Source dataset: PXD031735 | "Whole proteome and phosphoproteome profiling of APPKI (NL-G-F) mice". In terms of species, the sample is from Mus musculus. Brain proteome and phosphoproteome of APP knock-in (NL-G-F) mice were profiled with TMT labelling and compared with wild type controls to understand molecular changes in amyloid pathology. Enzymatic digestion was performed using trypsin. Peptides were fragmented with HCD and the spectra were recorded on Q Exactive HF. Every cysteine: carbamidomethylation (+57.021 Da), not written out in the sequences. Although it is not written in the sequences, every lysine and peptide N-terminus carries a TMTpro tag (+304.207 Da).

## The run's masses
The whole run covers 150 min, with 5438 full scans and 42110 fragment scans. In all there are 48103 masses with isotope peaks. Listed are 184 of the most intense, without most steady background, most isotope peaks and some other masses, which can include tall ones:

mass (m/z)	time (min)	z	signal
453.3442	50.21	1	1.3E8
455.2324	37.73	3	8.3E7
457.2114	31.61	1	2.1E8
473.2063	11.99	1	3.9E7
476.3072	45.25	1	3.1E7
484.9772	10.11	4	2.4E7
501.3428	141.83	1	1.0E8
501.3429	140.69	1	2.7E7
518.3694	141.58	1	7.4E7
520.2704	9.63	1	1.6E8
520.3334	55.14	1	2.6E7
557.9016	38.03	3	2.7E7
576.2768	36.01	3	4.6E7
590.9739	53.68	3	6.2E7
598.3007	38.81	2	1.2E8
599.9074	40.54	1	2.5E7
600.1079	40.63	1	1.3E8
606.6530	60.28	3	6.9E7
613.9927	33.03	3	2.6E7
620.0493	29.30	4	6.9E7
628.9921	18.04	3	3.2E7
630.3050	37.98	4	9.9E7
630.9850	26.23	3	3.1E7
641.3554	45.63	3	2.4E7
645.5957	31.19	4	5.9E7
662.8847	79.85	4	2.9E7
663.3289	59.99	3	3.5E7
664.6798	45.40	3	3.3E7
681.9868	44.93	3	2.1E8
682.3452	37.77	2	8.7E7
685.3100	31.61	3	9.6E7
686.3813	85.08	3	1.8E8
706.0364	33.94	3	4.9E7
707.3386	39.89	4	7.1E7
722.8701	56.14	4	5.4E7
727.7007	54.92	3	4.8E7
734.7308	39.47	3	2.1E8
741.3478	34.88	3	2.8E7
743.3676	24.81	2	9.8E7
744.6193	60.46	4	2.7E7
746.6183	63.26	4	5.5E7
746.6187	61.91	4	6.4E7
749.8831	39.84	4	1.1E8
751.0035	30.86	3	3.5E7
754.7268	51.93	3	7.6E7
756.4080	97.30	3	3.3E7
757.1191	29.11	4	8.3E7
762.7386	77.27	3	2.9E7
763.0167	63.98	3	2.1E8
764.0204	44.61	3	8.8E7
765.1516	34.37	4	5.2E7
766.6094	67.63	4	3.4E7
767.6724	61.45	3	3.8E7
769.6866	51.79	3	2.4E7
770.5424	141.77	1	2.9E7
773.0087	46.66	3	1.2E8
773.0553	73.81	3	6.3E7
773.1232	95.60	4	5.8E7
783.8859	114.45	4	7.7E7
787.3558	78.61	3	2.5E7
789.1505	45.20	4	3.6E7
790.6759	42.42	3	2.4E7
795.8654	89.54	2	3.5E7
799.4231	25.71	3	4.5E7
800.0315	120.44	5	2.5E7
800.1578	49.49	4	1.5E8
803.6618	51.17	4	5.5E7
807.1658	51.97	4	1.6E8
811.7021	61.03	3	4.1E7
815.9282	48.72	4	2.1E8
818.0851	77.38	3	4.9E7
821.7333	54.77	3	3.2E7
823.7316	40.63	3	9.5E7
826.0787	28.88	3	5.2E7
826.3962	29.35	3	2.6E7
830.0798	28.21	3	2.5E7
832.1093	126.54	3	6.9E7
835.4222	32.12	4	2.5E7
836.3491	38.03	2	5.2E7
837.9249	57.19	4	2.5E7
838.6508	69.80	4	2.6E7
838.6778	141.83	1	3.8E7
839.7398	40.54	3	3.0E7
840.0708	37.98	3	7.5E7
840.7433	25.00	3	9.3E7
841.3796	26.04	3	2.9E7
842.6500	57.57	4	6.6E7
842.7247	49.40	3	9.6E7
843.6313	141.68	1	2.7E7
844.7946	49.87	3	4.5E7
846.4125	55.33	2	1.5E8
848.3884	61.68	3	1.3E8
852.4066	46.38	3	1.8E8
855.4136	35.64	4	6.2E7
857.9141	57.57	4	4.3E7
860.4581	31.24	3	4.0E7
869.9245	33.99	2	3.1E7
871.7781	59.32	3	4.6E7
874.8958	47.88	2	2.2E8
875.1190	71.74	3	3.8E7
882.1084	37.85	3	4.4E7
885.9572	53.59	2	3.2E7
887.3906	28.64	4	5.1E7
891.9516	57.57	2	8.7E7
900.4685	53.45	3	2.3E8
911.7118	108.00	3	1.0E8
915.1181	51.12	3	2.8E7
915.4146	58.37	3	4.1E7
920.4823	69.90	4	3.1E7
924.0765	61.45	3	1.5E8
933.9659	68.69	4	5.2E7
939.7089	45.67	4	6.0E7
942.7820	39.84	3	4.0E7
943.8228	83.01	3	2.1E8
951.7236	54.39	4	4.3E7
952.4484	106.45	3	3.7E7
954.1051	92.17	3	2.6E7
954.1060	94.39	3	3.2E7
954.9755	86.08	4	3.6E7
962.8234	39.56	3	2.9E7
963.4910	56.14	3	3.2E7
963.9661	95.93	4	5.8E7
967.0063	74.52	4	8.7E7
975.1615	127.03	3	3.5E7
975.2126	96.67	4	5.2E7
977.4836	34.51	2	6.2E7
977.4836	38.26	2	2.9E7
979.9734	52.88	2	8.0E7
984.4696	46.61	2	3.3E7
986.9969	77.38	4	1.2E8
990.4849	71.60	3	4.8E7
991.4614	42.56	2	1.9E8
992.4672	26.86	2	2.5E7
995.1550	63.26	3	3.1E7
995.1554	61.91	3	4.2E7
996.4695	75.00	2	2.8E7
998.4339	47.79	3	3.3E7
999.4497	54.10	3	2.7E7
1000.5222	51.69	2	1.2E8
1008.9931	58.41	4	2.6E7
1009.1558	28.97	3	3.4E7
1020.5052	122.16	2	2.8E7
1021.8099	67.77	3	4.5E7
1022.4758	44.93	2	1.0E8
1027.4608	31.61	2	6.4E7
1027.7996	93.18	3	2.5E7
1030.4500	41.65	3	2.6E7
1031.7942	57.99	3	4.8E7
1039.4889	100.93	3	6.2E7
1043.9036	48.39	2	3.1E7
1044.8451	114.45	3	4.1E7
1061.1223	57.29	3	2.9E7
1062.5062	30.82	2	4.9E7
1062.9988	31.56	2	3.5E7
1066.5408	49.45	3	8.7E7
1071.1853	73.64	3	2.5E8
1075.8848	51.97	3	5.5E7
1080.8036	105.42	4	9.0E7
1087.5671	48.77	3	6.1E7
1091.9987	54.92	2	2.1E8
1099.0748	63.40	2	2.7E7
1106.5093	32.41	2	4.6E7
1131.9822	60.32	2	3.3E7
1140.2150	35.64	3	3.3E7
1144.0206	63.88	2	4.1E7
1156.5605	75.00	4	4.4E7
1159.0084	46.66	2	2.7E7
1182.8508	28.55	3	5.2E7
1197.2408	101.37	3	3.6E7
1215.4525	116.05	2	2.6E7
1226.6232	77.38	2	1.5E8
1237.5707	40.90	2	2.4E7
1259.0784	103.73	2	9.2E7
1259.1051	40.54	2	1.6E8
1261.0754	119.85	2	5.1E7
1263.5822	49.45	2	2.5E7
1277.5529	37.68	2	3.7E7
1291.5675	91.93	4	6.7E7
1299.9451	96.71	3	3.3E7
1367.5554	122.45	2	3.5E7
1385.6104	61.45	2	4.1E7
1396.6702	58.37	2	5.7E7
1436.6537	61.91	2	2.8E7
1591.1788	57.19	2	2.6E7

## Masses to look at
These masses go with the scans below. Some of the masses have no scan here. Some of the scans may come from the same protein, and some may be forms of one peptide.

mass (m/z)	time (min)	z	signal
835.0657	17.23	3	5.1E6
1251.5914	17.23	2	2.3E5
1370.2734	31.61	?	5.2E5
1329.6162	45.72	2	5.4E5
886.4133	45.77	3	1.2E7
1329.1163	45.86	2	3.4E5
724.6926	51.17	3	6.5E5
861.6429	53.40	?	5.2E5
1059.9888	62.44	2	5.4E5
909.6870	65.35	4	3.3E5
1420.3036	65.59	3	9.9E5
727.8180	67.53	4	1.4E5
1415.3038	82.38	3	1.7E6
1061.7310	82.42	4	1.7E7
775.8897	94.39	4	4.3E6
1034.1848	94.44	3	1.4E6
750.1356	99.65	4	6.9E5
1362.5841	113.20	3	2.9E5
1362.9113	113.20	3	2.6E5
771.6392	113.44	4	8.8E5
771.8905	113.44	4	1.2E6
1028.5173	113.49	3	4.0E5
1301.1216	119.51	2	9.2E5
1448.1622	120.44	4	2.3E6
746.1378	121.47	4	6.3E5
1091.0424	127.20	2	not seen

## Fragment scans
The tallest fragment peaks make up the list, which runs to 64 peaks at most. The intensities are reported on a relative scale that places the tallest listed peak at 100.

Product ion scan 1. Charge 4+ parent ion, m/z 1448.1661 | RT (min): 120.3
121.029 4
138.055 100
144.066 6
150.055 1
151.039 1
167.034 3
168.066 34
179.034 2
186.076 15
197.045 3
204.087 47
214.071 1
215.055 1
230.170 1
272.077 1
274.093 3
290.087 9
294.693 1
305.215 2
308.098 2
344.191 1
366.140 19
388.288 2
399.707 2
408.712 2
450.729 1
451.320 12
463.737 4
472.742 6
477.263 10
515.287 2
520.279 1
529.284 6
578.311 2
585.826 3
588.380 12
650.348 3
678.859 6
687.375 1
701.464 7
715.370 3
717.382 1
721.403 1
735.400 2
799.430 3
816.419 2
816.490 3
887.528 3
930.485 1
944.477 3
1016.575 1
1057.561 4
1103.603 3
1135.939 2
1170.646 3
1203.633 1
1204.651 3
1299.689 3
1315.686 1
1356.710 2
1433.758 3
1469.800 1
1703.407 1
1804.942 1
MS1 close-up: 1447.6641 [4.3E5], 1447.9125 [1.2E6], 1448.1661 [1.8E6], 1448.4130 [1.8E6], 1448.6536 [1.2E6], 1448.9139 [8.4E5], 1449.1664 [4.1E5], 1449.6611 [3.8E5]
Identified fragments: -
Proposed peptide: no peptide assigned

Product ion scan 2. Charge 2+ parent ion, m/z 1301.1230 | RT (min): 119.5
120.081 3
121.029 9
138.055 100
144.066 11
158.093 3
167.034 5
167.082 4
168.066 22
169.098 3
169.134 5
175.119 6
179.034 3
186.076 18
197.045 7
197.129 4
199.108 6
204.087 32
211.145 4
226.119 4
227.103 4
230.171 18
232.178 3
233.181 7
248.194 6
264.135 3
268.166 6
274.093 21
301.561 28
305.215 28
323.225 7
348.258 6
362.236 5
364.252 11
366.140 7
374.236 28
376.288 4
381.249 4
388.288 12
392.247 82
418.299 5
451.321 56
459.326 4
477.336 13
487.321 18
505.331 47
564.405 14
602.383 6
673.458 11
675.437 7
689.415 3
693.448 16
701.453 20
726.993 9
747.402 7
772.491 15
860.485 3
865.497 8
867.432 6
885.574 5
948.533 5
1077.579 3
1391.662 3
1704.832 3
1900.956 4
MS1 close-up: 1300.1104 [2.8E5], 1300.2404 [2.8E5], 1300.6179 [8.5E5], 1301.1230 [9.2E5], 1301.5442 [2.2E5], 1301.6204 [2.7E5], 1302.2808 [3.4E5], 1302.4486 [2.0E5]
Identified fragments: y1 = 451.321, y2 = 564.405, y3 = 693.448, y5 = 865.497, b1 = 392.247, b2 = 505.331, b3 = 602.383, b4 = 701.453, b5 = 772.491, b6 = 885.574, y3-H2O = 675.437, y6-H3PO4 = 948.533, y7-H3PO4 = 1077.579, b2-H2O = 487.321, a1 = 364.252, a2 = 477.336, a4 = 673.458, PVA internal = 268.166, LPVA internal = 381.249, cleaved tag = 305.215
Proposed peptide: SLPVALES[Phospho]DEET[Phospho]GDELK with an M+1 precursor
Confidence: firm
Protein: Junctophilin-3 (Jph3, Q9ET77)

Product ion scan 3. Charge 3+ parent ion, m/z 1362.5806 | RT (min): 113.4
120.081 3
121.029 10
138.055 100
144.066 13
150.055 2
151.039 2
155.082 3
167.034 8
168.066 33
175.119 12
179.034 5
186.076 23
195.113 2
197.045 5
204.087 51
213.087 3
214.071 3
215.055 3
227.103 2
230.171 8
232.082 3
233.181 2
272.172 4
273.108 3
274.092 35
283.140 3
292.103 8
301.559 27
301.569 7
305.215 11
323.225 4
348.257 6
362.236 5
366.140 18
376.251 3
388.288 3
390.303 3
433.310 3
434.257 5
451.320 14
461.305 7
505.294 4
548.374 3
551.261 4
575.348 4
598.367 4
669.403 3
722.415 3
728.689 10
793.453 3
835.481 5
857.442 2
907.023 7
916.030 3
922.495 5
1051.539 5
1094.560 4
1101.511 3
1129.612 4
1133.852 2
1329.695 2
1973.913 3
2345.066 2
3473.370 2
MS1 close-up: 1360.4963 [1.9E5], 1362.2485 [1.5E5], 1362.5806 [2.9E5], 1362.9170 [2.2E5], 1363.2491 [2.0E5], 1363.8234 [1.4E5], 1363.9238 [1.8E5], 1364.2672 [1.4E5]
Identified fragments: y1 = 175.119, y6 = 835.481, y9 = 1094.560, b1 = 376.251, b2 = 505.294, b5 = 857.442, b7 = 1101.511, b7^2 = 551.261, a1 = 348.257, imm. F = 120.081, cleaved tag = 305.215
Proposed peptide: AEQSHEDSSSEDSDVETDGQASGGS[Phospho]DSGDWIFTIR
Confidence: speculative
Other possibilities: AEQSHEDSSSEDSDVETDGQAS[Phospho]GGSDSGDWIFTIR (speculative); AEQSHEDSSSEDS[Phospho]DVETDGQASGGSDSGDWIFTIR (speculative); AEQSHEDS[Phospho]SSEDSDVETDGQASGGSDSGDWIFTIR (speculative)
Protein: Serine/threonine-protein kinase 24 (Stk24, Q99KH8), if the peptide is right

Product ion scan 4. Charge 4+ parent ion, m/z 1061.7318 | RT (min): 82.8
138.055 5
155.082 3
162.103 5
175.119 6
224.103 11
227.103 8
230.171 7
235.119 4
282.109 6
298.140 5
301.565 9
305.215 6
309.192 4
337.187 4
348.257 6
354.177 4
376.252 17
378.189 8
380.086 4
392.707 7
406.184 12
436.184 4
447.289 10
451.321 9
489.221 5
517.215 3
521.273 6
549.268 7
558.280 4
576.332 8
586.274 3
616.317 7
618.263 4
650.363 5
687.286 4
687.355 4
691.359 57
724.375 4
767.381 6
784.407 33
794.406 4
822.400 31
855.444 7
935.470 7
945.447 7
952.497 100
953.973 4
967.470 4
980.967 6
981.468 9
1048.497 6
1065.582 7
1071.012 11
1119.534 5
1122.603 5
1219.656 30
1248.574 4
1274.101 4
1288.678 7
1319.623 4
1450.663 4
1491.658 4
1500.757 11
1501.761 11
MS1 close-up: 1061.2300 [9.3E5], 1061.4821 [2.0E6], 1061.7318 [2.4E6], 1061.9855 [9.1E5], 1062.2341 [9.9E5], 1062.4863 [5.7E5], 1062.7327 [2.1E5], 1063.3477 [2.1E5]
Identified fragments: y1 = 175.119, y5 = 616.317, y6 = 687.355, y7 = 784.407, y7^2 = 392.707, y8 = 855.444, y9 = 952.497, y10 = 1065.582, y11 = 1122.603, y12 = 1219.656, b1 = 376.252, b2 = 447.289, b3 = 576.332, b4 = 691.359, b5 = 822.400, b7 = 1048.497, b8 = 1119.534, b9 = 1248.574, b11 = 1491.658, b14^2 = 945.447, b15^2 = 980.967, y7-NH3 = 767.381, y9-NH3 = 935.470, y13-H3PO4 = 1288.678, y15-H3PO4 = 1500.757, b17-H3PO4^2 = 1071.012, a1 = 348.257, a5 = 794.406, PG internal = 155.082, PE internal = 227.103, HP internal = 235.119, PEA internal = 298.140, PAPA internal = 337.187, PAGQ internal = 354.177, PDS[Phospho] internal = 380.086, PGGGH internal = 406.184, cleaved tag = 305.215, b15^2 13C = 981.468, y15-H3PO4 13C = 1501.761
Proposed peptide: AAEDMPEAEQDLERAPT[Phospho]PGGGHPDS[Phospho]PGLPAPAGQQQR with an M+2 precursor
Confidence: firm
Protein: Amyloid-beta A4 precursor protein-binding family A member 1 (Apba1, B2RUJ5)

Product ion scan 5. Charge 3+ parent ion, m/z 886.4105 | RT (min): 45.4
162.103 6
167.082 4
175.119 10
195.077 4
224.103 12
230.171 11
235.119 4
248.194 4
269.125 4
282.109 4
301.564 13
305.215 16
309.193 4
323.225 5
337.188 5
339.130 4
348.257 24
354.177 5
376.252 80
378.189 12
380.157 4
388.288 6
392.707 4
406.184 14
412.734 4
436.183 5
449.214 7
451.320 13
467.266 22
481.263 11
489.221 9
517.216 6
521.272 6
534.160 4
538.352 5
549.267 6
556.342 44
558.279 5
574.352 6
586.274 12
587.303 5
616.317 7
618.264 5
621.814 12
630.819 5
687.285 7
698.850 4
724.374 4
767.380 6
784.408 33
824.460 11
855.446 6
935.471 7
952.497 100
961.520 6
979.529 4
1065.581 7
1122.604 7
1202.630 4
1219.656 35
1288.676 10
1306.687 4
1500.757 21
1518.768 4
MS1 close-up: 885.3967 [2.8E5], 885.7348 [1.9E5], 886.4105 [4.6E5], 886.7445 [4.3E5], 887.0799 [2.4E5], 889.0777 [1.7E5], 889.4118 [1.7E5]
Identified fragments: y1 = 175.119, y5 = 616.317, y7 = 784.408, y7^2 = 392.707, y8 = 855.446, y9 = 952.497, y10 = 1065.581, y11 = 1122.604, y12 = 1219.656, b1 = 376.252, y7-NH3 = 767.380, y9-NH3 = 935.471, y12-NH3 = 1202.630, y13-H3PO4 = 1288.676, y15-H3PO4 = 1500.757, b3-H3PO4 = 556.342, b7-H3PO4 = 824.460, b8-H3PO4 = 961.520, b8-H3PO4^2 = 481.263, b10-H3PO4^2 = 587.303, a1 = 348.257, HP internal = 235.119, PGGG internal = 269.125, PAPA internal = 337.188, PAGQ internal = 354.177, PGGGH internal = 406.184, PDS[Phospho]PG internal = 534.160, cleaved tag = 305.215
Proposed peptide: APT[Phospho]PGGGHPDS[Phospho]PGLPAPAGQQQR
Confidence: firm
Protein: Amyloid-beta A4 precursor protein-binding family A member 1 (Apba1, B2RUJ5)

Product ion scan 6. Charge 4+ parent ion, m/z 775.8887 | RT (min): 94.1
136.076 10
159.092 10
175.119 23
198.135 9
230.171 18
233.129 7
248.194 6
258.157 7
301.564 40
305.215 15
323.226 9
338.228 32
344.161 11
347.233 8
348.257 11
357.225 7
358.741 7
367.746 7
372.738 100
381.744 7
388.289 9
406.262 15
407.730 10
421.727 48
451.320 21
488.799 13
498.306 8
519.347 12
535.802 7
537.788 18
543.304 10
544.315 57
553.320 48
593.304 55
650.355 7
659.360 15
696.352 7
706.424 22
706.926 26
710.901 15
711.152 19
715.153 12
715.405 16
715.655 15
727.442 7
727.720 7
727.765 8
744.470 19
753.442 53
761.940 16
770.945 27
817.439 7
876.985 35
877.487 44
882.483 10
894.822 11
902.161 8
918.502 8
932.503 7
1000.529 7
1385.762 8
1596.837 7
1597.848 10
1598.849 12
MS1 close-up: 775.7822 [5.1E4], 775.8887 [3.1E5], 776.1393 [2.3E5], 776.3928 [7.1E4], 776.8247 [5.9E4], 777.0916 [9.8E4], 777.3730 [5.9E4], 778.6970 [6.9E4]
Identified fragments: y1 = 175.119, y6 = 817.439, b1 = 406.262, b2 = 519.347, b3^2 = 338.228, b4^2 = 421.727, y2-CH4SO = 258.157, y3-CH4SO = 357.225, y4-CH4SO = 543.304, y6-CH4SO = 753.442, y7-CH4SO = 882.483, b4-H3PO4 = 744.470, b4-H3PO4^2 = 372.738, b7-H3PO4^2 = 593.304, PDEPKE internal = 1000.529, imm. Y = 136.076, imm. W = 159.092, cleaved tag = 305.215
Proposed peptide: TIRS[Phospho]PYT[Phospho]PDEPKEPIWVM[Oxidation]R with an M+1 precursor
Confidence: fair
Other possibilities: TIRS[Phospho]PY[Phospho]TPDEPKEPIWVM[Oxidation]R with an M+1 precursor (speculative)
Protein: Amyloid-beta A4 precursor protein-binding family A member 1 (Apba1, B2RUJ5)

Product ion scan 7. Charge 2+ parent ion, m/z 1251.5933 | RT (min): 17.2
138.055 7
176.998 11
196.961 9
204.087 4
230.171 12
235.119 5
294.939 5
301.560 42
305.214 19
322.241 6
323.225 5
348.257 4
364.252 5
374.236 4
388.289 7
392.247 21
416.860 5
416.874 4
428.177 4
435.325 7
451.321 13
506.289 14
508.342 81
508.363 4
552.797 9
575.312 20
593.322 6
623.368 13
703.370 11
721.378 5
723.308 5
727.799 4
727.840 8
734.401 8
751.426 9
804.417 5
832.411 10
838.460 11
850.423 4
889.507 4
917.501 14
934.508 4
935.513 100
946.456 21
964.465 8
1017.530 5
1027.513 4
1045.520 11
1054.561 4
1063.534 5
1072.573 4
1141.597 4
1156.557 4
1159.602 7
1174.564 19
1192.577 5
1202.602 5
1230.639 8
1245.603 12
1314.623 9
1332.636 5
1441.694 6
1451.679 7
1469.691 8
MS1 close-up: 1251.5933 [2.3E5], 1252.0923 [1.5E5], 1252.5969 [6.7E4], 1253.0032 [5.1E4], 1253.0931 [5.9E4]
Identified fragments: y1 = 451.321, y2 = 508.342, y3 = 623.368, y4 = 751.426, y5 = 838.460, y6 = 935.513, y7 = 1072.573, b1 = 392.247, b2 = 506.289, b3 = 593.322, b4 = 721.378, b5 = 850.423, b6 = 964.465, b7 = 1063.534, b8 = 1192.577, y4-NH3 = 734.401, y6-H2O = 917.501, y7-H2O = 1054.561, y8-H3PO4 = 1141.597, b3-H2O = 575.312, b4-H2O = 703.370, b5-H2O = 832.411, b6-H2O = 946.456, b7-H2O = 1045.520, b8-H2O = 1174.564, b9-H2O = 1245.603, b10-H3PO4 = 1332.636, b11-H3PO4 = 1469.691, a1 = 364.252, precursor-H3PO4^2 = 1202.602, HP internal = 235.119, PSQD internal = 428.177, cleaved tag = 305.214
Proposed peptide: SNSQENVEAS[Phospho]HPSQDGK
Confidence: fair
Other possibilities: SNS[Phospho]QENVEASHPSQDGK (speculative)
Protein: Amyloid-beta A4 precursor protein-binding family A member 1 (Apba1, B2RUJ5)

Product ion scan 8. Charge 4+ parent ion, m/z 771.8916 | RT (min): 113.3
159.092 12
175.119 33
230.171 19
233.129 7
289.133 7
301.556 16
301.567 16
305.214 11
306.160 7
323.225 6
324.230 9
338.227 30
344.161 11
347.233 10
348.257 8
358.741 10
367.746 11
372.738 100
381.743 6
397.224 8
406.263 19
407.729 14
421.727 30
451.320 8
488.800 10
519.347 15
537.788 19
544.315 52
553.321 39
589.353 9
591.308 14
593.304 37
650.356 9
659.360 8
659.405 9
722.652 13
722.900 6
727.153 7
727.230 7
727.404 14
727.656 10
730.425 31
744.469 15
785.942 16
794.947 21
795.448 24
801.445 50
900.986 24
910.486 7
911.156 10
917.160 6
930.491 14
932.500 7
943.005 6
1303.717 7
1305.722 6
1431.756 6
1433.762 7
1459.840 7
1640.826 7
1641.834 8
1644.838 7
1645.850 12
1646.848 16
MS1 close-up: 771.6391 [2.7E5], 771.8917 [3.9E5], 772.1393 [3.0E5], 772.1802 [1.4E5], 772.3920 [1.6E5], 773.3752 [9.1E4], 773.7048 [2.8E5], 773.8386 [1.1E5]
Identified fragments: y1 = 175.119, y2 = 306.160, y4 = 591.308, y6 = 801.445, y7 = 930.491, y9 = 1459.840, y9^2 = 730.425, y10^2 = 794.947, y12^2 = 900.986, b1 = 406.263, b2 = 519.347, b3^2 = 338.227, b4^2 = 421.727, y2-NH3 = 289.133, y10-H2O^2 = 785.942, b4-H3PO4 = 744.469, b4-H3PO4^2 = 372.738, b7-H3PO4^2 = 593.304, PIW internal = 397.224, EPK internal = 659.405, imm. W = 159.092, cleaved tag = 305.214, y10^2 13C = 795.448
Proposed peptide: TIRS[Phospho]PYT[Phospho]PDEPKEPIWVMR with an M+1 precursor
Confidence: good
Protein: Amyloid-beta A4 precursor protein-binding family A member 1 (Apba1, B2RUJ5)

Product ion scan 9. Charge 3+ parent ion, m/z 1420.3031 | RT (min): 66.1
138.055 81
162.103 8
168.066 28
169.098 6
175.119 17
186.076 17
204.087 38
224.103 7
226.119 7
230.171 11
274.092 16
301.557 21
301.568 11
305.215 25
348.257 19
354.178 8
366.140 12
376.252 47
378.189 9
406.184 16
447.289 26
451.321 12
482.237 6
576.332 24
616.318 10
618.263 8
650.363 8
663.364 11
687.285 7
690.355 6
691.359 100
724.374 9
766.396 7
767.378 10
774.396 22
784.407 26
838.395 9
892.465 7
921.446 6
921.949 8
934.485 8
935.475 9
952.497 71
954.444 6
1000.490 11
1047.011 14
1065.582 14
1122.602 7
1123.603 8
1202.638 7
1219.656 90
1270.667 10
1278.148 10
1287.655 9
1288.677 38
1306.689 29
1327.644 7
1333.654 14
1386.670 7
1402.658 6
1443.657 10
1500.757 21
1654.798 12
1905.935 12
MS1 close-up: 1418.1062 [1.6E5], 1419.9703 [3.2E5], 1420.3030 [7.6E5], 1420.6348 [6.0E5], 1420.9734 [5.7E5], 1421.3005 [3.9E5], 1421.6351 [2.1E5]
Identified fragments: y1 = 175.119, y5 = 616.318, y7 = 784.407, y9 = 952.497, y10 = 1065.582, y11 = 1122.602, y12 = 1219.656, b1 = 376.252, b2 = 447.289, b3 = 576.332, b4 = 691.359, b5 = 838.395, y7-NH3 = 767.378, y9-NH3 = 935.475, y12-NH3 = 1202.638, y13-H3PO4 = 1288.677, y15-H3PO4 = 1500.757, y20-H3PO4 = 1905.935, b5-CH4SO = 774.396, b7-CH4SO = 1000.490, b11-CH4SO = 1443.657, a1 = 348.257, a4 = 663.364, AP internal = 169.098, PAG internal = 226.119, PAGQ internal = 354.178, PGGGH internal = 406.184, PAGQQ internal = 482.237, cleaved tag = 305.215, y11 13C = 1123.603
Proposed peptide: AAEDM[Oxidation]PEAEQDLERAPT[Phospho]PGGGHPDS[Phospho]PGLPAPAGQQQR with an M+1 precursor
Confidence: good
Protein: Amyloid-beta A4 precursor protein-binding family A member 1 (Apba1, B2RUJ5)

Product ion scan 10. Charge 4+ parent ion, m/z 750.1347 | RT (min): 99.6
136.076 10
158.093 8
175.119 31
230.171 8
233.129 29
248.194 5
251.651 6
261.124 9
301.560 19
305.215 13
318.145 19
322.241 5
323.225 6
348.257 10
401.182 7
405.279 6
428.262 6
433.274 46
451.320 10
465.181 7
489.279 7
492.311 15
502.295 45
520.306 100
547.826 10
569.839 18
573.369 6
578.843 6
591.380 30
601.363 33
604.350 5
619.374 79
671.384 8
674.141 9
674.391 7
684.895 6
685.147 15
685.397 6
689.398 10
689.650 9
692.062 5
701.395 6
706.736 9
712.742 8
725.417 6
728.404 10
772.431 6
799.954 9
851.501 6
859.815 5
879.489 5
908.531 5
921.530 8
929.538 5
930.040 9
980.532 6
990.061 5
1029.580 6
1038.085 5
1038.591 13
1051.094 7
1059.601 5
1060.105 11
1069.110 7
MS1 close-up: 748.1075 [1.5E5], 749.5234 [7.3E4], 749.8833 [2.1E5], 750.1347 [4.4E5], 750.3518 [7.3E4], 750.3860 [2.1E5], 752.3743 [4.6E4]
Identified fragments: y1 = 175.119, y4 = 489.279, y6 = 689.398, b1 = 433.274, b2 = 520.306, b3 = 619.374, b5 = 879.489, y1-NH3 = 158.093, y6-H2O = 671.384, y7-H3PO4 = 772.431, y10-H3PO4^2 = 569.839, b2-H2O = 502.295, b3-H2O = 601.363, a1 = 405.279, a2 = 492.311, a3 = 591.380, a5 = 851.501, PY-CO internal = 233.129, PY internal = 261.124, PYG internal = 318.145, PYGM[Oxidation] internal = 465.181, imm. Y = 136.076, cleaved tag = 305.215
Proposed peptide: QSVPYGM[Oxidation]AAVIRS[Phospho]PLRT[Phospho]SINSLR with an M+1 precursor
Confidence: tentative
Other possibilities: QSVPYGM[Oxidation]AAVIRS[Phospho]PLRTS[Phospho]INSLR with an M+1 precursor (speculative)
Protein: Junctophilin-3 (Jph3, Q9ET77), if the peptide is right

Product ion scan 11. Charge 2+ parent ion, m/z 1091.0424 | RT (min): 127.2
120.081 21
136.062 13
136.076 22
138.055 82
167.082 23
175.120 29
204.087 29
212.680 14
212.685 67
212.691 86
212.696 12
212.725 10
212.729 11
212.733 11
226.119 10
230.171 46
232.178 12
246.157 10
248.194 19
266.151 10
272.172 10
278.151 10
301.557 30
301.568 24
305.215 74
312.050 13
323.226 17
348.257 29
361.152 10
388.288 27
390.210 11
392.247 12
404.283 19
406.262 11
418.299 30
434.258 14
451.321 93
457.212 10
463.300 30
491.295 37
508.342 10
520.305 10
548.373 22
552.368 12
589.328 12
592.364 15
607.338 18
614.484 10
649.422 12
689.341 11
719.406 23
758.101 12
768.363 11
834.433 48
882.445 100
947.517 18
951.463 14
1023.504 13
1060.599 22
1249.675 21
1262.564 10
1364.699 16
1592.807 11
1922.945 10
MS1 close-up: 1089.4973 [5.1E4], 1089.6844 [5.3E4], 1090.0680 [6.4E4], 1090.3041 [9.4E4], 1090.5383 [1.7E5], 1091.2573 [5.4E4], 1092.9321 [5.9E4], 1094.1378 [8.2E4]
Identified fragments: y1 = 175.120, y2 = 246.157, y4 = 390.210, y9 = 882.445, b1 = 491.295, b3 = 719.406, b4 = 834.433, b5 = 947.517, b6 = 1060.599, y8-NH3 = 768.363, y10-H3PO4 = 951.463, a1 = 463.300, cleaved tag = 305.215
Proposed peptide: WLDDLLAS[Phospho]PPPNSGSAR with an M+1 precursor
Confidence: firm
Protein: 182 kDa tankyrase-1-binding protein (Tnks1bp1, P58871)

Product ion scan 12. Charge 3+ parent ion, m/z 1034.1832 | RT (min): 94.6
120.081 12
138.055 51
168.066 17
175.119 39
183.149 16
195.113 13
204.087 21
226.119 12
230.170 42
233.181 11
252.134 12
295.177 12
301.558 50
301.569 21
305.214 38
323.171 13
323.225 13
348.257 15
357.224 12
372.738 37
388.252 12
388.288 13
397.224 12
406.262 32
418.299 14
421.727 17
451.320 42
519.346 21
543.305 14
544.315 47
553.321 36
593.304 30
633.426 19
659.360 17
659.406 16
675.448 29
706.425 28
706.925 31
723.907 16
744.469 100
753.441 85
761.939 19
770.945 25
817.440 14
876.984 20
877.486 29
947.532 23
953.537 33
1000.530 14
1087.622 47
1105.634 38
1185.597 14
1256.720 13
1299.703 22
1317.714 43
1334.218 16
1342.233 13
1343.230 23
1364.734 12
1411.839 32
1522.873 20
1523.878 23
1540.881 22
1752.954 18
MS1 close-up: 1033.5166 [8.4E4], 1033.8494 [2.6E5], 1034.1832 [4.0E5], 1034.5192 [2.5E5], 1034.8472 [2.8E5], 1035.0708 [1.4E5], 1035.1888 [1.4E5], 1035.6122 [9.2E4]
Identified fragments: y1 = 175.119, y6 = 817.440, b1 = 406.262, b2 = 519.346, b3 = 675.448, b4^2 = 421.727, y3-CH4SO = 357.224, y4-CH4SO = 543.305, y6-CH4SO = 753.441, y9-CH4SO = 1411.839, y10-CH4SO = 1540.881, y12-CH4SO = 1752.954, b4-H3PO4 = 744.469, b4-H3PO4^2 = 372.738, b7-H3PO4 = 1185.597, b7-H3PO4^2 = 593.304, PIW internal = 397.224, EPK internal = 659.406, PDEPKE internal = 1000.530, cleaved tag = 305.214
Proposed peptide: TIRS[Phospho]PYT[Phospho]PDEPKEPIWVM[Oxidation]R with an M+1 precursor
Confidence: fair
Other possibilities: TIRS[Phospho]PY[Phospho]TPDEPKEPIWVM[Oxidation]R with an M+1 precursor (speculative)
Protein: Amyloid-beta A4 precursor protein-binding family A member 1 (Apba1, B2RUJ5)

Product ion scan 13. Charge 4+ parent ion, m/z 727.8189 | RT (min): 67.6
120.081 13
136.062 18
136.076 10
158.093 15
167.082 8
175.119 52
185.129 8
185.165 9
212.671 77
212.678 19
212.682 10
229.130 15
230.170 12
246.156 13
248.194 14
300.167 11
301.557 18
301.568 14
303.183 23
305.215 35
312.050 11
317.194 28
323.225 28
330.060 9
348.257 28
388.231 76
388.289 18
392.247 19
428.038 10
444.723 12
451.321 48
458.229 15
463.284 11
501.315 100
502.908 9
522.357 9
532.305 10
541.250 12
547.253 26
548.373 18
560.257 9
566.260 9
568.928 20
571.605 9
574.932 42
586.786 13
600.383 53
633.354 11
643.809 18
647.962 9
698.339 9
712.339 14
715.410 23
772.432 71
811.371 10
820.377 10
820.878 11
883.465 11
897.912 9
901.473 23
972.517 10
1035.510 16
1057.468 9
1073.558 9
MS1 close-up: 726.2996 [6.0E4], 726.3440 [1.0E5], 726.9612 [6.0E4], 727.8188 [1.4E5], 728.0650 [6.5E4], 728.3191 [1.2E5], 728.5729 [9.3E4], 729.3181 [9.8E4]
Identified fragments: y1 = 175.119, y2 = 246.156, y3 = 317.194, y4 = 388.231, y5 = 501.315, y6 = 600.383, y7 = 715.410, y8 = 772.432, y9 = 901.473, y10 = 972.517, y11 = 1073.558, b1 = 392.247, b2 = 463.284, y1-NH3 = 158.093, y2-NH3 = 229.130, y3-NH3 = 300.167, y9-H2O = 883.465, b3-H3PO4 = 532.305, b4-H3PO4 = 633.354, LA internal = 185.129, imm. F = 120.081, cleaved tag = 305.215
Proposed peptide: SAS[Phospho]TES[Phospho]GFHNHTDTAEGDVLAAAR
Confidence: tentative
Other possibilities: SAS[Phospho]TESGFHNHT[Phospho]DTAEGDVLAAAR (speculative); SAST[Phospho]ES[Phospho]GFHNHTDTAEGDVLAAAR (speculative)
Protein: Amyloid-beta A4 precursor protein-binding family A member 1 (Apba1, B2RUJ5)

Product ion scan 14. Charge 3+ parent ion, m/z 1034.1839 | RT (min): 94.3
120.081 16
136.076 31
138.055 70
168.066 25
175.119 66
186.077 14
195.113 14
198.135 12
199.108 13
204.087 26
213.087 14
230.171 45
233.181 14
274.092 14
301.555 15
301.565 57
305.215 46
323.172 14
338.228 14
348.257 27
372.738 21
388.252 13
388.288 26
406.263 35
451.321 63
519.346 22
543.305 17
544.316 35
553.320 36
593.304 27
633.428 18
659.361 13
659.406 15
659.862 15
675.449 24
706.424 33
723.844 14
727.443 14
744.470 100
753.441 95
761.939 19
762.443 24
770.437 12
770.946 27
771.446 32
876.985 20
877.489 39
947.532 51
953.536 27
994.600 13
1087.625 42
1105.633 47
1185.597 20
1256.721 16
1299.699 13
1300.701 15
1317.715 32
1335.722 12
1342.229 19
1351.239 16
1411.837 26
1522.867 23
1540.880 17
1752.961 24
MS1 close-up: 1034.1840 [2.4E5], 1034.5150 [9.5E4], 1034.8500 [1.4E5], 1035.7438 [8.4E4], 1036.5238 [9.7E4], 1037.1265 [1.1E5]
Identified fragments: y1 = 175.119, b1 = 406.263, b2 = 519.346, b3 = 675.449, b3^2 = 338.228, y4-CH4SO = 543.305, y6-CH4SO = 753.441, y9-CH4SO = 1411.837, y10-CH4SO = 1540.880, y12-CH4SO = 1752.961, b4-H3PO4 = 744.470, b4-H3PO4^2 = 372.738, b7-H3PO4 = 1185.597, b7-H3PO4^2 = 593.304, EPK internal = 659.406, imm. Y = 136.076, cleaved tag = 305.215
Proposed peptide: TIRS[Phospho]PYT[Phospho]PDEPKEPIWVM[Oxidation]R with an M+1 precursor
Confidence: tentative
Other possibilities: TIRS[Phospho]PY[Phospho]TPDEPKEPIWVM[Oxidation]R with an M+1 precursor (speculative)
Protein: Amyloid-beta A4 precursor protein-binding family A member 1 (Apba1, B2RUJ5), if the peptide is right

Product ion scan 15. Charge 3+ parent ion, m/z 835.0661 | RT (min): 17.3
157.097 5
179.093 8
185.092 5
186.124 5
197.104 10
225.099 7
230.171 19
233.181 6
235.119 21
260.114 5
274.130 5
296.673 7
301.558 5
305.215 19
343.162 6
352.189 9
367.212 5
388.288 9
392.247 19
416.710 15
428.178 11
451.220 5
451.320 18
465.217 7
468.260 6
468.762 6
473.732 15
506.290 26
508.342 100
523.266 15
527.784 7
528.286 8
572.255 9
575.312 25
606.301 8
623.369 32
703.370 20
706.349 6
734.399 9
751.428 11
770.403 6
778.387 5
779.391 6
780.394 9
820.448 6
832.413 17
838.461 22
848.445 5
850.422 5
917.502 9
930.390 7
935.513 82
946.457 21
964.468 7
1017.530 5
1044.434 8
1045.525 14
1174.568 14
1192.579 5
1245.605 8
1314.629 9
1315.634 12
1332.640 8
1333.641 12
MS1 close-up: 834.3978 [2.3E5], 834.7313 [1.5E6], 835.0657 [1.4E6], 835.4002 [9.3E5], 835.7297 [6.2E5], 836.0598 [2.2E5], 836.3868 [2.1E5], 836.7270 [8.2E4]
Identified fragments: y1 = 451.320, y2 = 508.342, y3 = 623.369, y4 = 751.428, y5 = 838.461, y6 = 935.513, y6^2 = 468.260, b1 = 392.247, b2 = 506.290, b5 = 930.390, b6 = 1044.434, y4-NH3 = 734.399, y4-H2O^2 = 367.212, y5-H2O = 820.448, y6-H2O = 917.502, y7-H2O^2 = 527.784, y12-NH3^2 = 778.387, b3-H3PO4 = 575.312, b4-H3PO4 = 703.370, b5-H3PO4 = 832.413, b6-H3PO4 = 946.457, b7-H3PO4 = 1045.525, b8-H3PO4 = 1174.568, b9-H3PO4 = 1245.605, b10-H3PO4 = 1332.640, PS-CO internal = 157.097, PS internal = 185.092, SH-CO internal = 197.104, SH internal = 225.099, HP internal = 235.119, ENV internal = 343.162, PSQD internal = 428.178, cleaved tag = 305.215, y6^2 13C = 468.762, y7-H2O^2 13C = 528.286, b10-H3PO4 13C = 1333.641
Proposed peptide: SNS[Phospho]QENVEASHPSQDGK with an M+1 precursor
Confidence: firm
Protein: Amyloid-beta A4 precursor protein-binding family A member 1 (Apba1, B2RUJ5)

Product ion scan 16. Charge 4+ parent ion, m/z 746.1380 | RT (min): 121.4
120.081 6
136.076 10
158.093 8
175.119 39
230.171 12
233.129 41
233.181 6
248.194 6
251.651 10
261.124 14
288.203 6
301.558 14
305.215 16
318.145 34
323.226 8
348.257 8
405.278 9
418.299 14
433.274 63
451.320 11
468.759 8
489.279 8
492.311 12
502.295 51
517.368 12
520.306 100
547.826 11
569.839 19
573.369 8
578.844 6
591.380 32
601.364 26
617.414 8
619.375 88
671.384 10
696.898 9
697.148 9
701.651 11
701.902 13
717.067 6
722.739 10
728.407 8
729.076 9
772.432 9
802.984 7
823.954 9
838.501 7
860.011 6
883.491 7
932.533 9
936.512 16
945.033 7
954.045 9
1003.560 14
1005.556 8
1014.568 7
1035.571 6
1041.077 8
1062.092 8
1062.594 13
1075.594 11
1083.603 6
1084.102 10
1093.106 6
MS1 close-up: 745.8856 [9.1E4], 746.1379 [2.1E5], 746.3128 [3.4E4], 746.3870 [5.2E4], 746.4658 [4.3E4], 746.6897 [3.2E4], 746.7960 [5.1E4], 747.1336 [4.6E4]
Identified fragments: y1 = 175.119, y2 = 288.203, y4 = 489.279, b1 = 433.274, b2 = 520.306, b3 = 619.375, b6 = 936.512, y1-NH3 = 158.093, y6-H3PO4 = 671.384, y7-H3PO4 = 772.432, y10-H3PO4^2 = 569.839, b2-H2O = 502.295, b3-H2O = 601.364, b13-H3PO4^2 = 823.954, a1 = 405.278, a2 = 492.311, a3 = 591.380, PY-CO internal = 233.129, PY internal = 261.124, PYG internal = 318.145, imm. Y = 136.076, cleaved tag = 305.215
Proposed peptide: QSVPYGMAAVIRS[Phospho]PLRTS[Phospho]INSLR with an M+1 precursor
Confidence: fair
Other possibilities: QSVPYGMAAVIRS[Phospho]PLRT[Phospho]SINSLR with an M+1 precursor (speculative); QSVPYGMAAVIRS[Phospho]PLRTSINS[Phospho]LR with an M+1 precursor (speculative)
Protein: Junctophilin-3 (Jph3, Q9ET77)

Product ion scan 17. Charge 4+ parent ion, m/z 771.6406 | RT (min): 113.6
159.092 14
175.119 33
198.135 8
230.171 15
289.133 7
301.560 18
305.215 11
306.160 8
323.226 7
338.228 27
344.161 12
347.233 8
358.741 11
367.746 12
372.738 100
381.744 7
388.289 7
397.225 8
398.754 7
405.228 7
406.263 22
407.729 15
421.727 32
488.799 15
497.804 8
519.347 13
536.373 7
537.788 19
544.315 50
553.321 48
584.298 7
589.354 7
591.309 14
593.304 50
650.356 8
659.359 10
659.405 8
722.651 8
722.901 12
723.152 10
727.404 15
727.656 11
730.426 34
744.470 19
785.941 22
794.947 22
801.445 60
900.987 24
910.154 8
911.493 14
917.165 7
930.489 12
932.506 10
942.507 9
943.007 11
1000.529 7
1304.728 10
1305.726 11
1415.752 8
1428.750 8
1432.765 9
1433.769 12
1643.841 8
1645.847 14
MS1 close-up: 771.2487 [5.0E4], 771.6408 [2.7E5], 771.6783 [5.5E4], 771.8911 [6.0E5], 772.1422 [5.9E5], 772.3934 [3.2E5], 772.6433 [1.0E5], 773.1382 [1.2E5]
Identified fragments: y1 = 175.119, y2 = 306.160, y3 = 405.228, y4 = 591.309, y6 = 801.445, y7 = 930.489, y9^2 = 730.426, y10^2 = 794.947, y12^2 = 900.987, b1 = 406.263, b2 = 519.347, b3^2 = 338.228, b4^2 = 421.727, y2-NH3 = 289.133, y10-H2O^2 = 785.941, y13-H3PO4^2 = 942.507, b4-H3PO4 = 744.470, b4-H3PO4^2 = 372.738, b7-H3PO4^2 = 593.304, PIW internal = 397.225, EPK internal = 659.405, PDEPKE internal = 1000.529, imm. W = 159.092, cleaved tag = 305.215, y13-H3PO4^2 13C = 943.007
Proposed peptide: TIRS[Phospho]PYT[Phospho]PDEPKEPIWVMR
Confidence: firm
Protein: Amyloid-beta A4 precursor protein-binding family A member 1 (Apba1, B2RUJ5)

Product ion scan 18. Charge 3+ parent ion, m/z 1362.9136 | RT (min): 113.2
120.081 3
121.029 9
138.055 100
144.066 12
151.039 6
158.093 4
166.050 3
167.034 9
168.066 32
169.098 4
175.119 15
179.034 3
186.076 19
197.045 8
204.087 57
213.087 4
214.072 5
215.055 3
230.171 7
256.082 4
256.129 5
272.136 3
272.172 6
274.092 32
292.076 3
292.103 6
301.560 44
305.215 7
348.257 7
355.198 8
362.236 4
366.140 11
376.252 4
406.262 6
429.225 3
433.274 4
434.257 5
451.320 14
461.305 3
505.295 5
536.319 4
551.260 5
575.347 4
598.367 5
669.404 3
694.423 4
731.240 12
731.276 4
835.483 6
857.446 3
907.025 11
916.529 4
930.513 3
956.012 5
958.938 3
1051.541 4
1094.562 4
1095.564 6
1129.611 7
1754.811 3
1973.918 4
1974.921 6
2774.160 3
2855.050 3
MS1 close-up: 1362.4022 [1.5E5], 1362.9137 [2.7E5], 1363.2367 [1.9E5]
Identified fragments: y1 = 175.119, y4 = 536.319, y6 = 835.483, y9 = 1094.562, b1 = 376.252, b2 = 505.295, b5 = 857.446, b5^2 = 429.225, b7^2 = 551.260, y1-NH3 = 158.093, a1 = 348.257, imm. F = 120.081, cleaved tag = 305.215, y9 13C = 1095.564
Proposed peptide: AEQSHEDSSSEDSDVETDGQASGGS[Phospho]DSGDWIFTIR with an M+1 precursor
Confidence: speculative
Other possibilities: AEQSHEDSSSEDSDVETDGQAS[Phospho]GGSDSGDWIFTIR with an M+1 precursor (speculative); AEQSHEDSSSEDS[Phospho]DVETDGQASGGSDSGDWIFTIR with an M+1 precursor (speculative); AEQSHEDS[Phospho]SSEDSDVETDGQASGGSDSGDWIFTIR with an M+1 precursor (speculative)
Protein: Serine/threonine-protein kinase 24 (Stk24, Q99KH8), if the peptide is right

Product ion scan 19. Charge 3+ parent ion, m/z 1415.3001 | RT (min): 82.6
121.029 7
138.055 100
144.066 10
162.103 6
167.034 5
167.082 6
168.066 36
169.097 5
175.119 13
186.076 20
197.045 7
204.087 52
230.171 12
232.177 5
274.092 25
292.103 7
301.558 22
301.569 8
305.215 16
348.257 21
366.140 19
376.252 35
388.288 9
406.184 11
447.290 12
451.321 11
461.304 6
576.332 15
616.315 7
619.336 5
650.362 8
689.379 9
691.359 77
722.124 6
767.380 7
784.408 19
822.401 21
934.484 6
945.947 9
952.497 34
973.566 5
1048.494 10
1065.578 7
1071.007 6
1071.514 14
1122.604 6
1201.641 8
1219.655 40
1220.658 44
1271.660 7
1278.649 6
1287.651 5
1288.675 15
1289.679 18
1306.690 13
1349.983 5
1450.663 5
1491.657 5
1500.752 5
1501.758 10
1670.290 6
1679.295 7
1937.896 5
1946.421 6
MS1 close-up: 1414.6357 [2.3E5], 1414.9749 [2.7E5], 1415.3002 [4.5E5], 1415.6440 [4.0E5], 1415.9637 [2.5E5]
Identified fragments: y1 = 175.119, y5 = 616.315, y7 = 784.408, y9 = 952.497, y10 = 1065.578, y11 = 1122.604, y12 = 1219.655, b1 = 376.252, b2 = 447.290, b3 = 576.332, b4 = 691.359, b5 = 822.401, b7 = 1048.494, b11 = 1491.657, y7-NH3 = 767.380, y13-H3PO4 = 1288.675, y15-H3PO4 = 1500.752, b17-H3PO4^2 = 1071.007, a1 = 348.257, PGGGH internal = 406.184, cleaved tag = 305.215, b17-H3PO4^2 13C = 1071.514, y12 13C = 1220.658, y13-H3PO4 13C = 1289.679, y15-H3PO4 13C = 1501.758
Proposed peptide: AAEDMPEAEQDLERAPT[Phospho]PGGGHPDS[Phospho]PGLPAPAGQQQR with an M+2 precursor
Confidence: fair
Other possibilities: AAEDMPEAEQ[Deamidated]DLERAPT[Phospho]PGGGHPDS[Phospho]PGLPAPAGQQQR with an M+1 precursor (speculative)
Protein: Amyloid-beta A4 precursor protein-binding family A member 1 (Apba1, B2RUJ5)

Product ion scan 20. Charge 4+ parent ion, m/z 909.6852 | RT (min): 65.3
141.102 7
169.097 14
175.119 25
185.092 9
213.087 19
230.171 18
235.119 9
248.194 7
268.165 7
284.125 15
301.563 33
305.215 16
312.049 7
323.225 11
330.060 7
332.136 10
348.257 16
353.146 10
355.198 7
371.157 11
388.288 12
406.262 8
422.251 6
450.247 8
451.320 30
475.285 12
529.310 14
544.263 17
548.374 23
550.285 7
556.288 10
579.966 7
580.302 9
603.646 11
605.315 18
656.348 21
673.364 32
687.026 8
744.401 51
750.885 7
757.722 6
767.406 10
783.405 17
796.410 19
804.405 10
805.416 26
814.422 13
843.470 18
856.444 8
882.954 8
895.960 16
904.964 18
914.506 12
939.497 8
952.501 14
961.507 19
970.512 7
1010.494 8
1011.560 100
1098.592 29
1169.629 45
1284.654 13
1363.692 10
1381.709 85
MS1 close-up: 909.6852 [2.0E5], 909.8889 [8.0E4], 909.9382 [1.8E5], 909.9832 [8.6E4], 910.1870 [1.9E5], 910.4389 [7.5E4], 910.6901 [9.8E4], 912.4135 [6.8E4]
Identified fragments: y1 = 175.119, y5 = 529.310, y7 = 673.364, y8 = 744.401, y9 = 843.470, y10 = 914.506, y11 = 1011.560, y12 = 1098.592, y13 = 1169.629, y14 = 1284.654, y15 = 1381.709, b1 = 406.262, y15-H2O = 1363.692, y16-H2O^2 = 750.885, b2-H3PO4 = 475.285, b16-H3PO4^2 = 1010.494, PA-CO internal = 141.102, PA internal = 169.097, SP internal = 185.092, PD internal = 213.087, HP internal = 235.119, PAV internal = 268.165, PDA internal = 284.125, SPAV internal = 355.198, PDAS internal = 371.157, cleaved tag = 305.215
Proposed peptide: TS[Phospho]INS[Phospho]LRSEHTN[Deamidated]GAALHPDASPAVAGSPAVSR
Confidence: fair
Other possibilities: TS[Phospho]IN[Deamidated]S[Phospho]LRSEHTNGAALHPDASPAVAGSPAVSR (speculative)
Protein: Junctophilin-3 (Jph3, Q9ET77)

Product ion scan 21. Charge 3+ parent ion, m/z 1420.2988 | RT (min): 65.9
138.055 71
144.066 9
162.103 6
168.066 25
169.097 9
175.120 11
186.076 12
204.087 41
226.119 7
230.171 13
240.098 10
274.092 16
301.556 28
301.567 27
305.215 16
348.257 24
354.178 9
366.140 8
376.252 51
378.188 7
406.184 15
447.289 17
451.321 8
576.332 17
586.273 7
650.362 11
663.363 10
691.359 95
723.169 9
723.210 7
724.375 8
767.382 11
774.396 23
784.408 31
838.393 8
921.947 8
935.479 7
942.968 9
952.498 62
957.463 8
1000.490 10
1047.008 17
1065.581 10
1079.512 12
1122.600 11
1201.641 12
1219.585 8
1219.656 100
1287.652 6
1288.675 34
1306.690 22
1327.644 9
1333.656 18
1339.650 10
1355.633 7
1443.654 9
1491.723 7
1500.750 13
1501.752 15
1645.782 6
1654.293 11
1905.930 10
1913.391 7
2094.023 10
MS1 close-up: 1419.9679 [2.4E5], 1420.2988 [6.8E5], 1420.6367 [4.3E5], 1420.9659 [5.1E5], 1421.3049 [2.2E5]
Identified fragments: y1 = 175.120, y7 = 784.408, y9 = 952.498, y10 = 1065.581, y11 = 1122.600, y12 = 1219.656, b1 = 376.252, b2 = 447.289, b3 = 576.332, b4 = 691.359, b5 = 838.393, y7-NH3 = 767.382, y13-H3PO4 = 1288.675, y15-H3PO4 = 1500.750, y20-H3PO4 = 1905.930, b5-CH4SO = 774.396, b7-CH4SO = 1000.490, b11-CH4SO = 1443.654, a1 = 348.257, a4 = 663.363, AP internal = 169.097, PAG internal = 226.119, PAGQ internal = 354.178, PGGGH internal = 406.184, cleaved tag = 305.215, y15-H3PO4 13C = 1501.752
Proposed peptide: AAEDM[Oxidation]PEAEQDLERAPT[Phospho]PGGGHPDS[Phospho]PGLPAPAGQQQR with an M+1 precursor
Confidence: tentative
Other possibilities: AAEDM[Oxidation]PEAEQ[Deamidated]DLERAPT[Phospho]PGGGHPDS[Phospho]PGLPAPAGQQQR (speculative)
Protein: Amyloid-beta A4 precursor protein-binding family A member 1 (Apba1, B2RUJ5)

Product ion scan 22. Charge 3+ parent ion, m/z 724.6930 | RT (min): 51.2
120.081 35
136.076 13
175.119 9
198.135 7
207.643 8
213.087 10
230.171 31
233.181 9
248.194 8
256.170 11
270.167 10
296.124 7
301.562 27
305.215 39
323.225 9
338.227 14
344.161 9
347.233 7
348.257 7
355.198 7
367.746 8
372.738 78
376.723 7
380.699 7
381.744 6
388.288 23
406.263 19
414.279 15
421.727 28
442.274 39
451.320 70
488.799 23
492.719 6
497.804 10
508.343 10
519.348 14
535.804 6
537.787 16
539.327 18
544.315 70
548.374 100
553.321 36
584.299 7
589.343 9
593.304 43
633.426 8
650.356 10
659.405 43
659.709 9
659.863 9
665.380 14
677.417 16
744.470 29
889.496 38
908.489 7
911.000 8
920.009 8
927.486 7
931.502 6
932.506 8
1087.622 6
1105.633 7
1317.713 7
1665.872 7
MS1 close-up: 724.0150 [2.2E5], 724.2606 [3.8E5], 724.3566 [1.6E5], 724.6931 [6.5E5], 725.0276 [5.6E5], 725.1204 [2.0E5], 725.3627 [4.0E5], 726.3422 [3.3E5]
Against scan 17, this peptide measures about 911.48 Da lighter. The peaks in common include that scan's b1, b2, b3^2 and b4^2.
Identified fragments: y1 = 451.320, y2 = 548.374, y3 = 677.417, y5 = 889.496, b1 = 406.263, b2 = 519.348, b3^2 = 338.227, b4^2 = 421.727, y3-H2O = 659.405, b4-H3PO4 = 744.470, b4-H3PO4^2 = 372.738, b7-H3PO4^2 = 593.304, PD internal = 213.087, imm. Y = 136.076, cleaved tag = 305.215
Proposed peptide: TIRS[Phospho]PYT[Phospho]PDEPK
Confidence: good
Other possibilities: TIRS[Phospho]PY[Phospho]TPDEPK (speculative)
Protein: Amyloid-beta A4 precursor protein-binding family A member 1 (Apba1, B2RUJ5)

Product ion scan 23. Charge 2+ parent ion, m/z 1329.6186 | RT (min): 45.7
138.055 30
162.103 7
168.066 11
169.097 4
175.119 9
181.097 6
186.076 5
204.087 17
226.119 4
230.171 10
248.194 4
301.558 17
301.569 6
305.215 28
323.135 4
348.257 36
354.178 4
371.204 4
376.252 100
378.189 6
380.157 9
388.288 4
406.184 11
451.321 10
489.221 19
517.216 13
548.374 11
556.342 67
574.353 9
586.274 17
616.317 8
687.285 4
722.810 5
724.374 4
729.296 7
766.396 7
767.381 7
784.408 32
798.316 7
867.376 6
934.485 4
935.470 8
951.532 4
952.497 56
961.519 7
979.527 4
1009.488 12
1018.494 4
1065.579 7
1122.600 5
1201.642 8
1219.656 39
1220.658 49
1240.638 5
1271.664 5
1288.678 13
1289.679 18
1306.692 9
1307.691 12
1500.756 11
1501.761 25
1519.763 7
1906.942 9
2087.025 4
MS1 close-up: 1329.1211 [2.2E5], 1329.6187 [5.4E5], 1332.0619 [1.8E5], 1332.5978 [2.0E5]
Identified fragments: y1 = 175.119, y5 = 616.317, y7 = 784.408, y9 = 952.497, y10 = 1065.579, y11 = 1122.600, y12 = 1219.656, b1 = 376.252, y7-NH3 = 767.381, y9-NH3 = 935.470, y13-H3PO4 = 1288.678, y15-H3PO4 = 1500.756, b3-H3PO4 = 556.342, b8-H3PO4 = 961.519, a1 = 348.257, PA internal = 169.097, PAG internal = 226.119, PAGQ internal = 354.178, PGGGH internal = 406.184, cleaved tag = 305.215, y12 13C = 1220.658, y13-H3PO4 13C = 1289.679, y15-H3PO4 13C = 1501.761
Proposed peptide: APT[Phospho]PGGGHPDS[Phospho]PGLPAPAGQQQR with an M+1 precursor
Confidence: firm
Protein: Amyloid-beta A4 precursor protein-binding family A member 1 (Apba1, B2RUJ5)

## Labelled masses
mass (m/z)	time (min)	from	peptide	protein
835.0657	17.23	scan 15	SNS[Phospho]QENVEASHPSQDGK with an M+1 precursor	Apba1
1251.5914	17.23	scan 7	SNSQENVEAS[Phospho]HPSQDGK (site uncertain)	Apba1
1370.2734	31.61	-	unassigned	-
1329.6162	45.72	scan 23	APT[Phospho]PGGGHPDS[Phospho]PGLPAPAGQQQR with an M+1 precursor	Apba1
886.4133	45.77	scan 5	APT[Phospho]PGGGHPDS[Phospho]PGLPAPAGQQQR	Apba1
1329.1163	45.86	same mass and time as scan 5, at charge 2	APT[Phospho]PGGGHPDS[Phospho]PGLPAPAGQQQR	Apba1
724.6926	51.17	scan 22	TIRS[Phospho]PYT[Phospho]PDEPK (site uncertain)	Apba1
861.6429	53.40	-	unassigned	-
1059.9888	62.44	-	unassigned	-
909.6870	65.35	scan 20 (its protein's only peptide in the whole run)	TS[Phospho]INS[Phospho]LRSEHTN[Deamidated]GAALHPDASPAVAGSPAVSR (uncertain)	Jph3 (rests on one peptide)
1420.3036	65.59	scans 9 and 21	AAEDM[Oxidation]PEAEQDLERAPT[Phospho]PGGGHPDS[Phospho]PGLPAPAGQQQR with an M+1 precursor	Apba1
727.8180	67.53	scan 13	SAS[Phospho]TES[Phospho]GFHNHTDTAEGDVLAAAR (site uncertain)	Apba1
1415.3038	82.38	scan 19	AAEDMPEAEQDLERAPT[Phospho]PGGGHPDS[Phospho]PGLPAPAGQQQR with an M+2 precursor (uncertain)	Apba1
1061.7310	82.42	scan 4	AAEDMPEAEQDLERAPT[Phospho]PGGGHPDS[Phospho]PGLPAPAGQQQR with an M+2 precursor	Apba1
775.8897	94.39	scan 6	TIRS[Phospho]PYT[Phospho]PDEPKEPIWVM[Oxidation]R with an M+1 precursor (site uncertain)	Apba1
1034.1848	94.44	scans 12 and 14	TIRS[Phospho]PYT[Phospho]PDEPKEPIWVM[Oxidation]R with an M+1 precursor (site uncertain)	Apba1
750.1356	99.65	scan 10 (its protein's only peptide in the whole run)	QSVPYGM[Oxidation]AAVIRS[Phospho]PLRT[Phospho]SINSLR with an M+1 precursor (only a guess)	Jph3, if the peptide is right (rests on one peptide)
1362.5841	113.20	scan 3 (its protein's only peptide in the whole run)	AEQSHEDSSSEDSDVETDGQASGGS[Phospho]DSGDWIFTIR (only a guess)	Stk24, if the peptide is right (rests on one peptide)
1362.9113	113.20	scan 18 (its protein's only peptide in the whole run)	AEQSHEDSSSEDSDVETDGQASGGS[Phospho]DSGDWIFTIR with an M+1 precursor (only a guess)	Stk24, if the peptide is right (rests on one peptide)
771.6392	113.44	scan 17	TIRS[Phospho]PYT[Phospho]PDEPKEPIWVMR	Apba1
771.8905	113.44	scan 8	TIRS[Phospho]PYT[Phospho]PDEPKEPIWVMR with an M+1 precursor	Apba1
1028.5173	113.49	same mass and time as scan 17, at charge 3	TIRS[Phospho]PYT[Phospho]PDEPKEPIWVMR	Apba1
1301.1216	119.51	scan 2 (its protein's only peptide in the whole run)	SLPVALES[Phospho]DEET[Phospho]GDELK with an M+1 precursor	Jph3 (rests on one peptide)
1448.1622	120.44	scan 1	unassigned	-
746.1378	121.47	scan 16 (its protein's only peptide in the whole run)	QSVPYGMAAVIRS[Phospho]PLRTS[Phospho]INSLR with an M+1 precursor (site uncertain)	Jph3 (rests on one peptide)
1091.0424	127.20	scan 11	WLDDLLAS[Phospho]PPPNSGSAR with an M+1 precursor	Tnks1bp1

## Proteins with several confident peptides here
- Scans 2, 16 and 20: 3 peptides of Junctophilin-3 (Jph3, Q9ET77). These scans cover residues 146-193 and 699-715 of its 744 residues. Scan 10 may belong here too.
- Scans 4, 5, 6, 7, 8, 9, 12, 13, 15, 17, 19, 21, 22 and 23: 6 peptides of Amyloid-beta A4 precursor protein-binding family A member 1 (Apba1, B2RUJ5). These scans cover residues 82-105, 293-329, 369-387 and 571-587 of its 842 residues. Scan 14 may belong here too.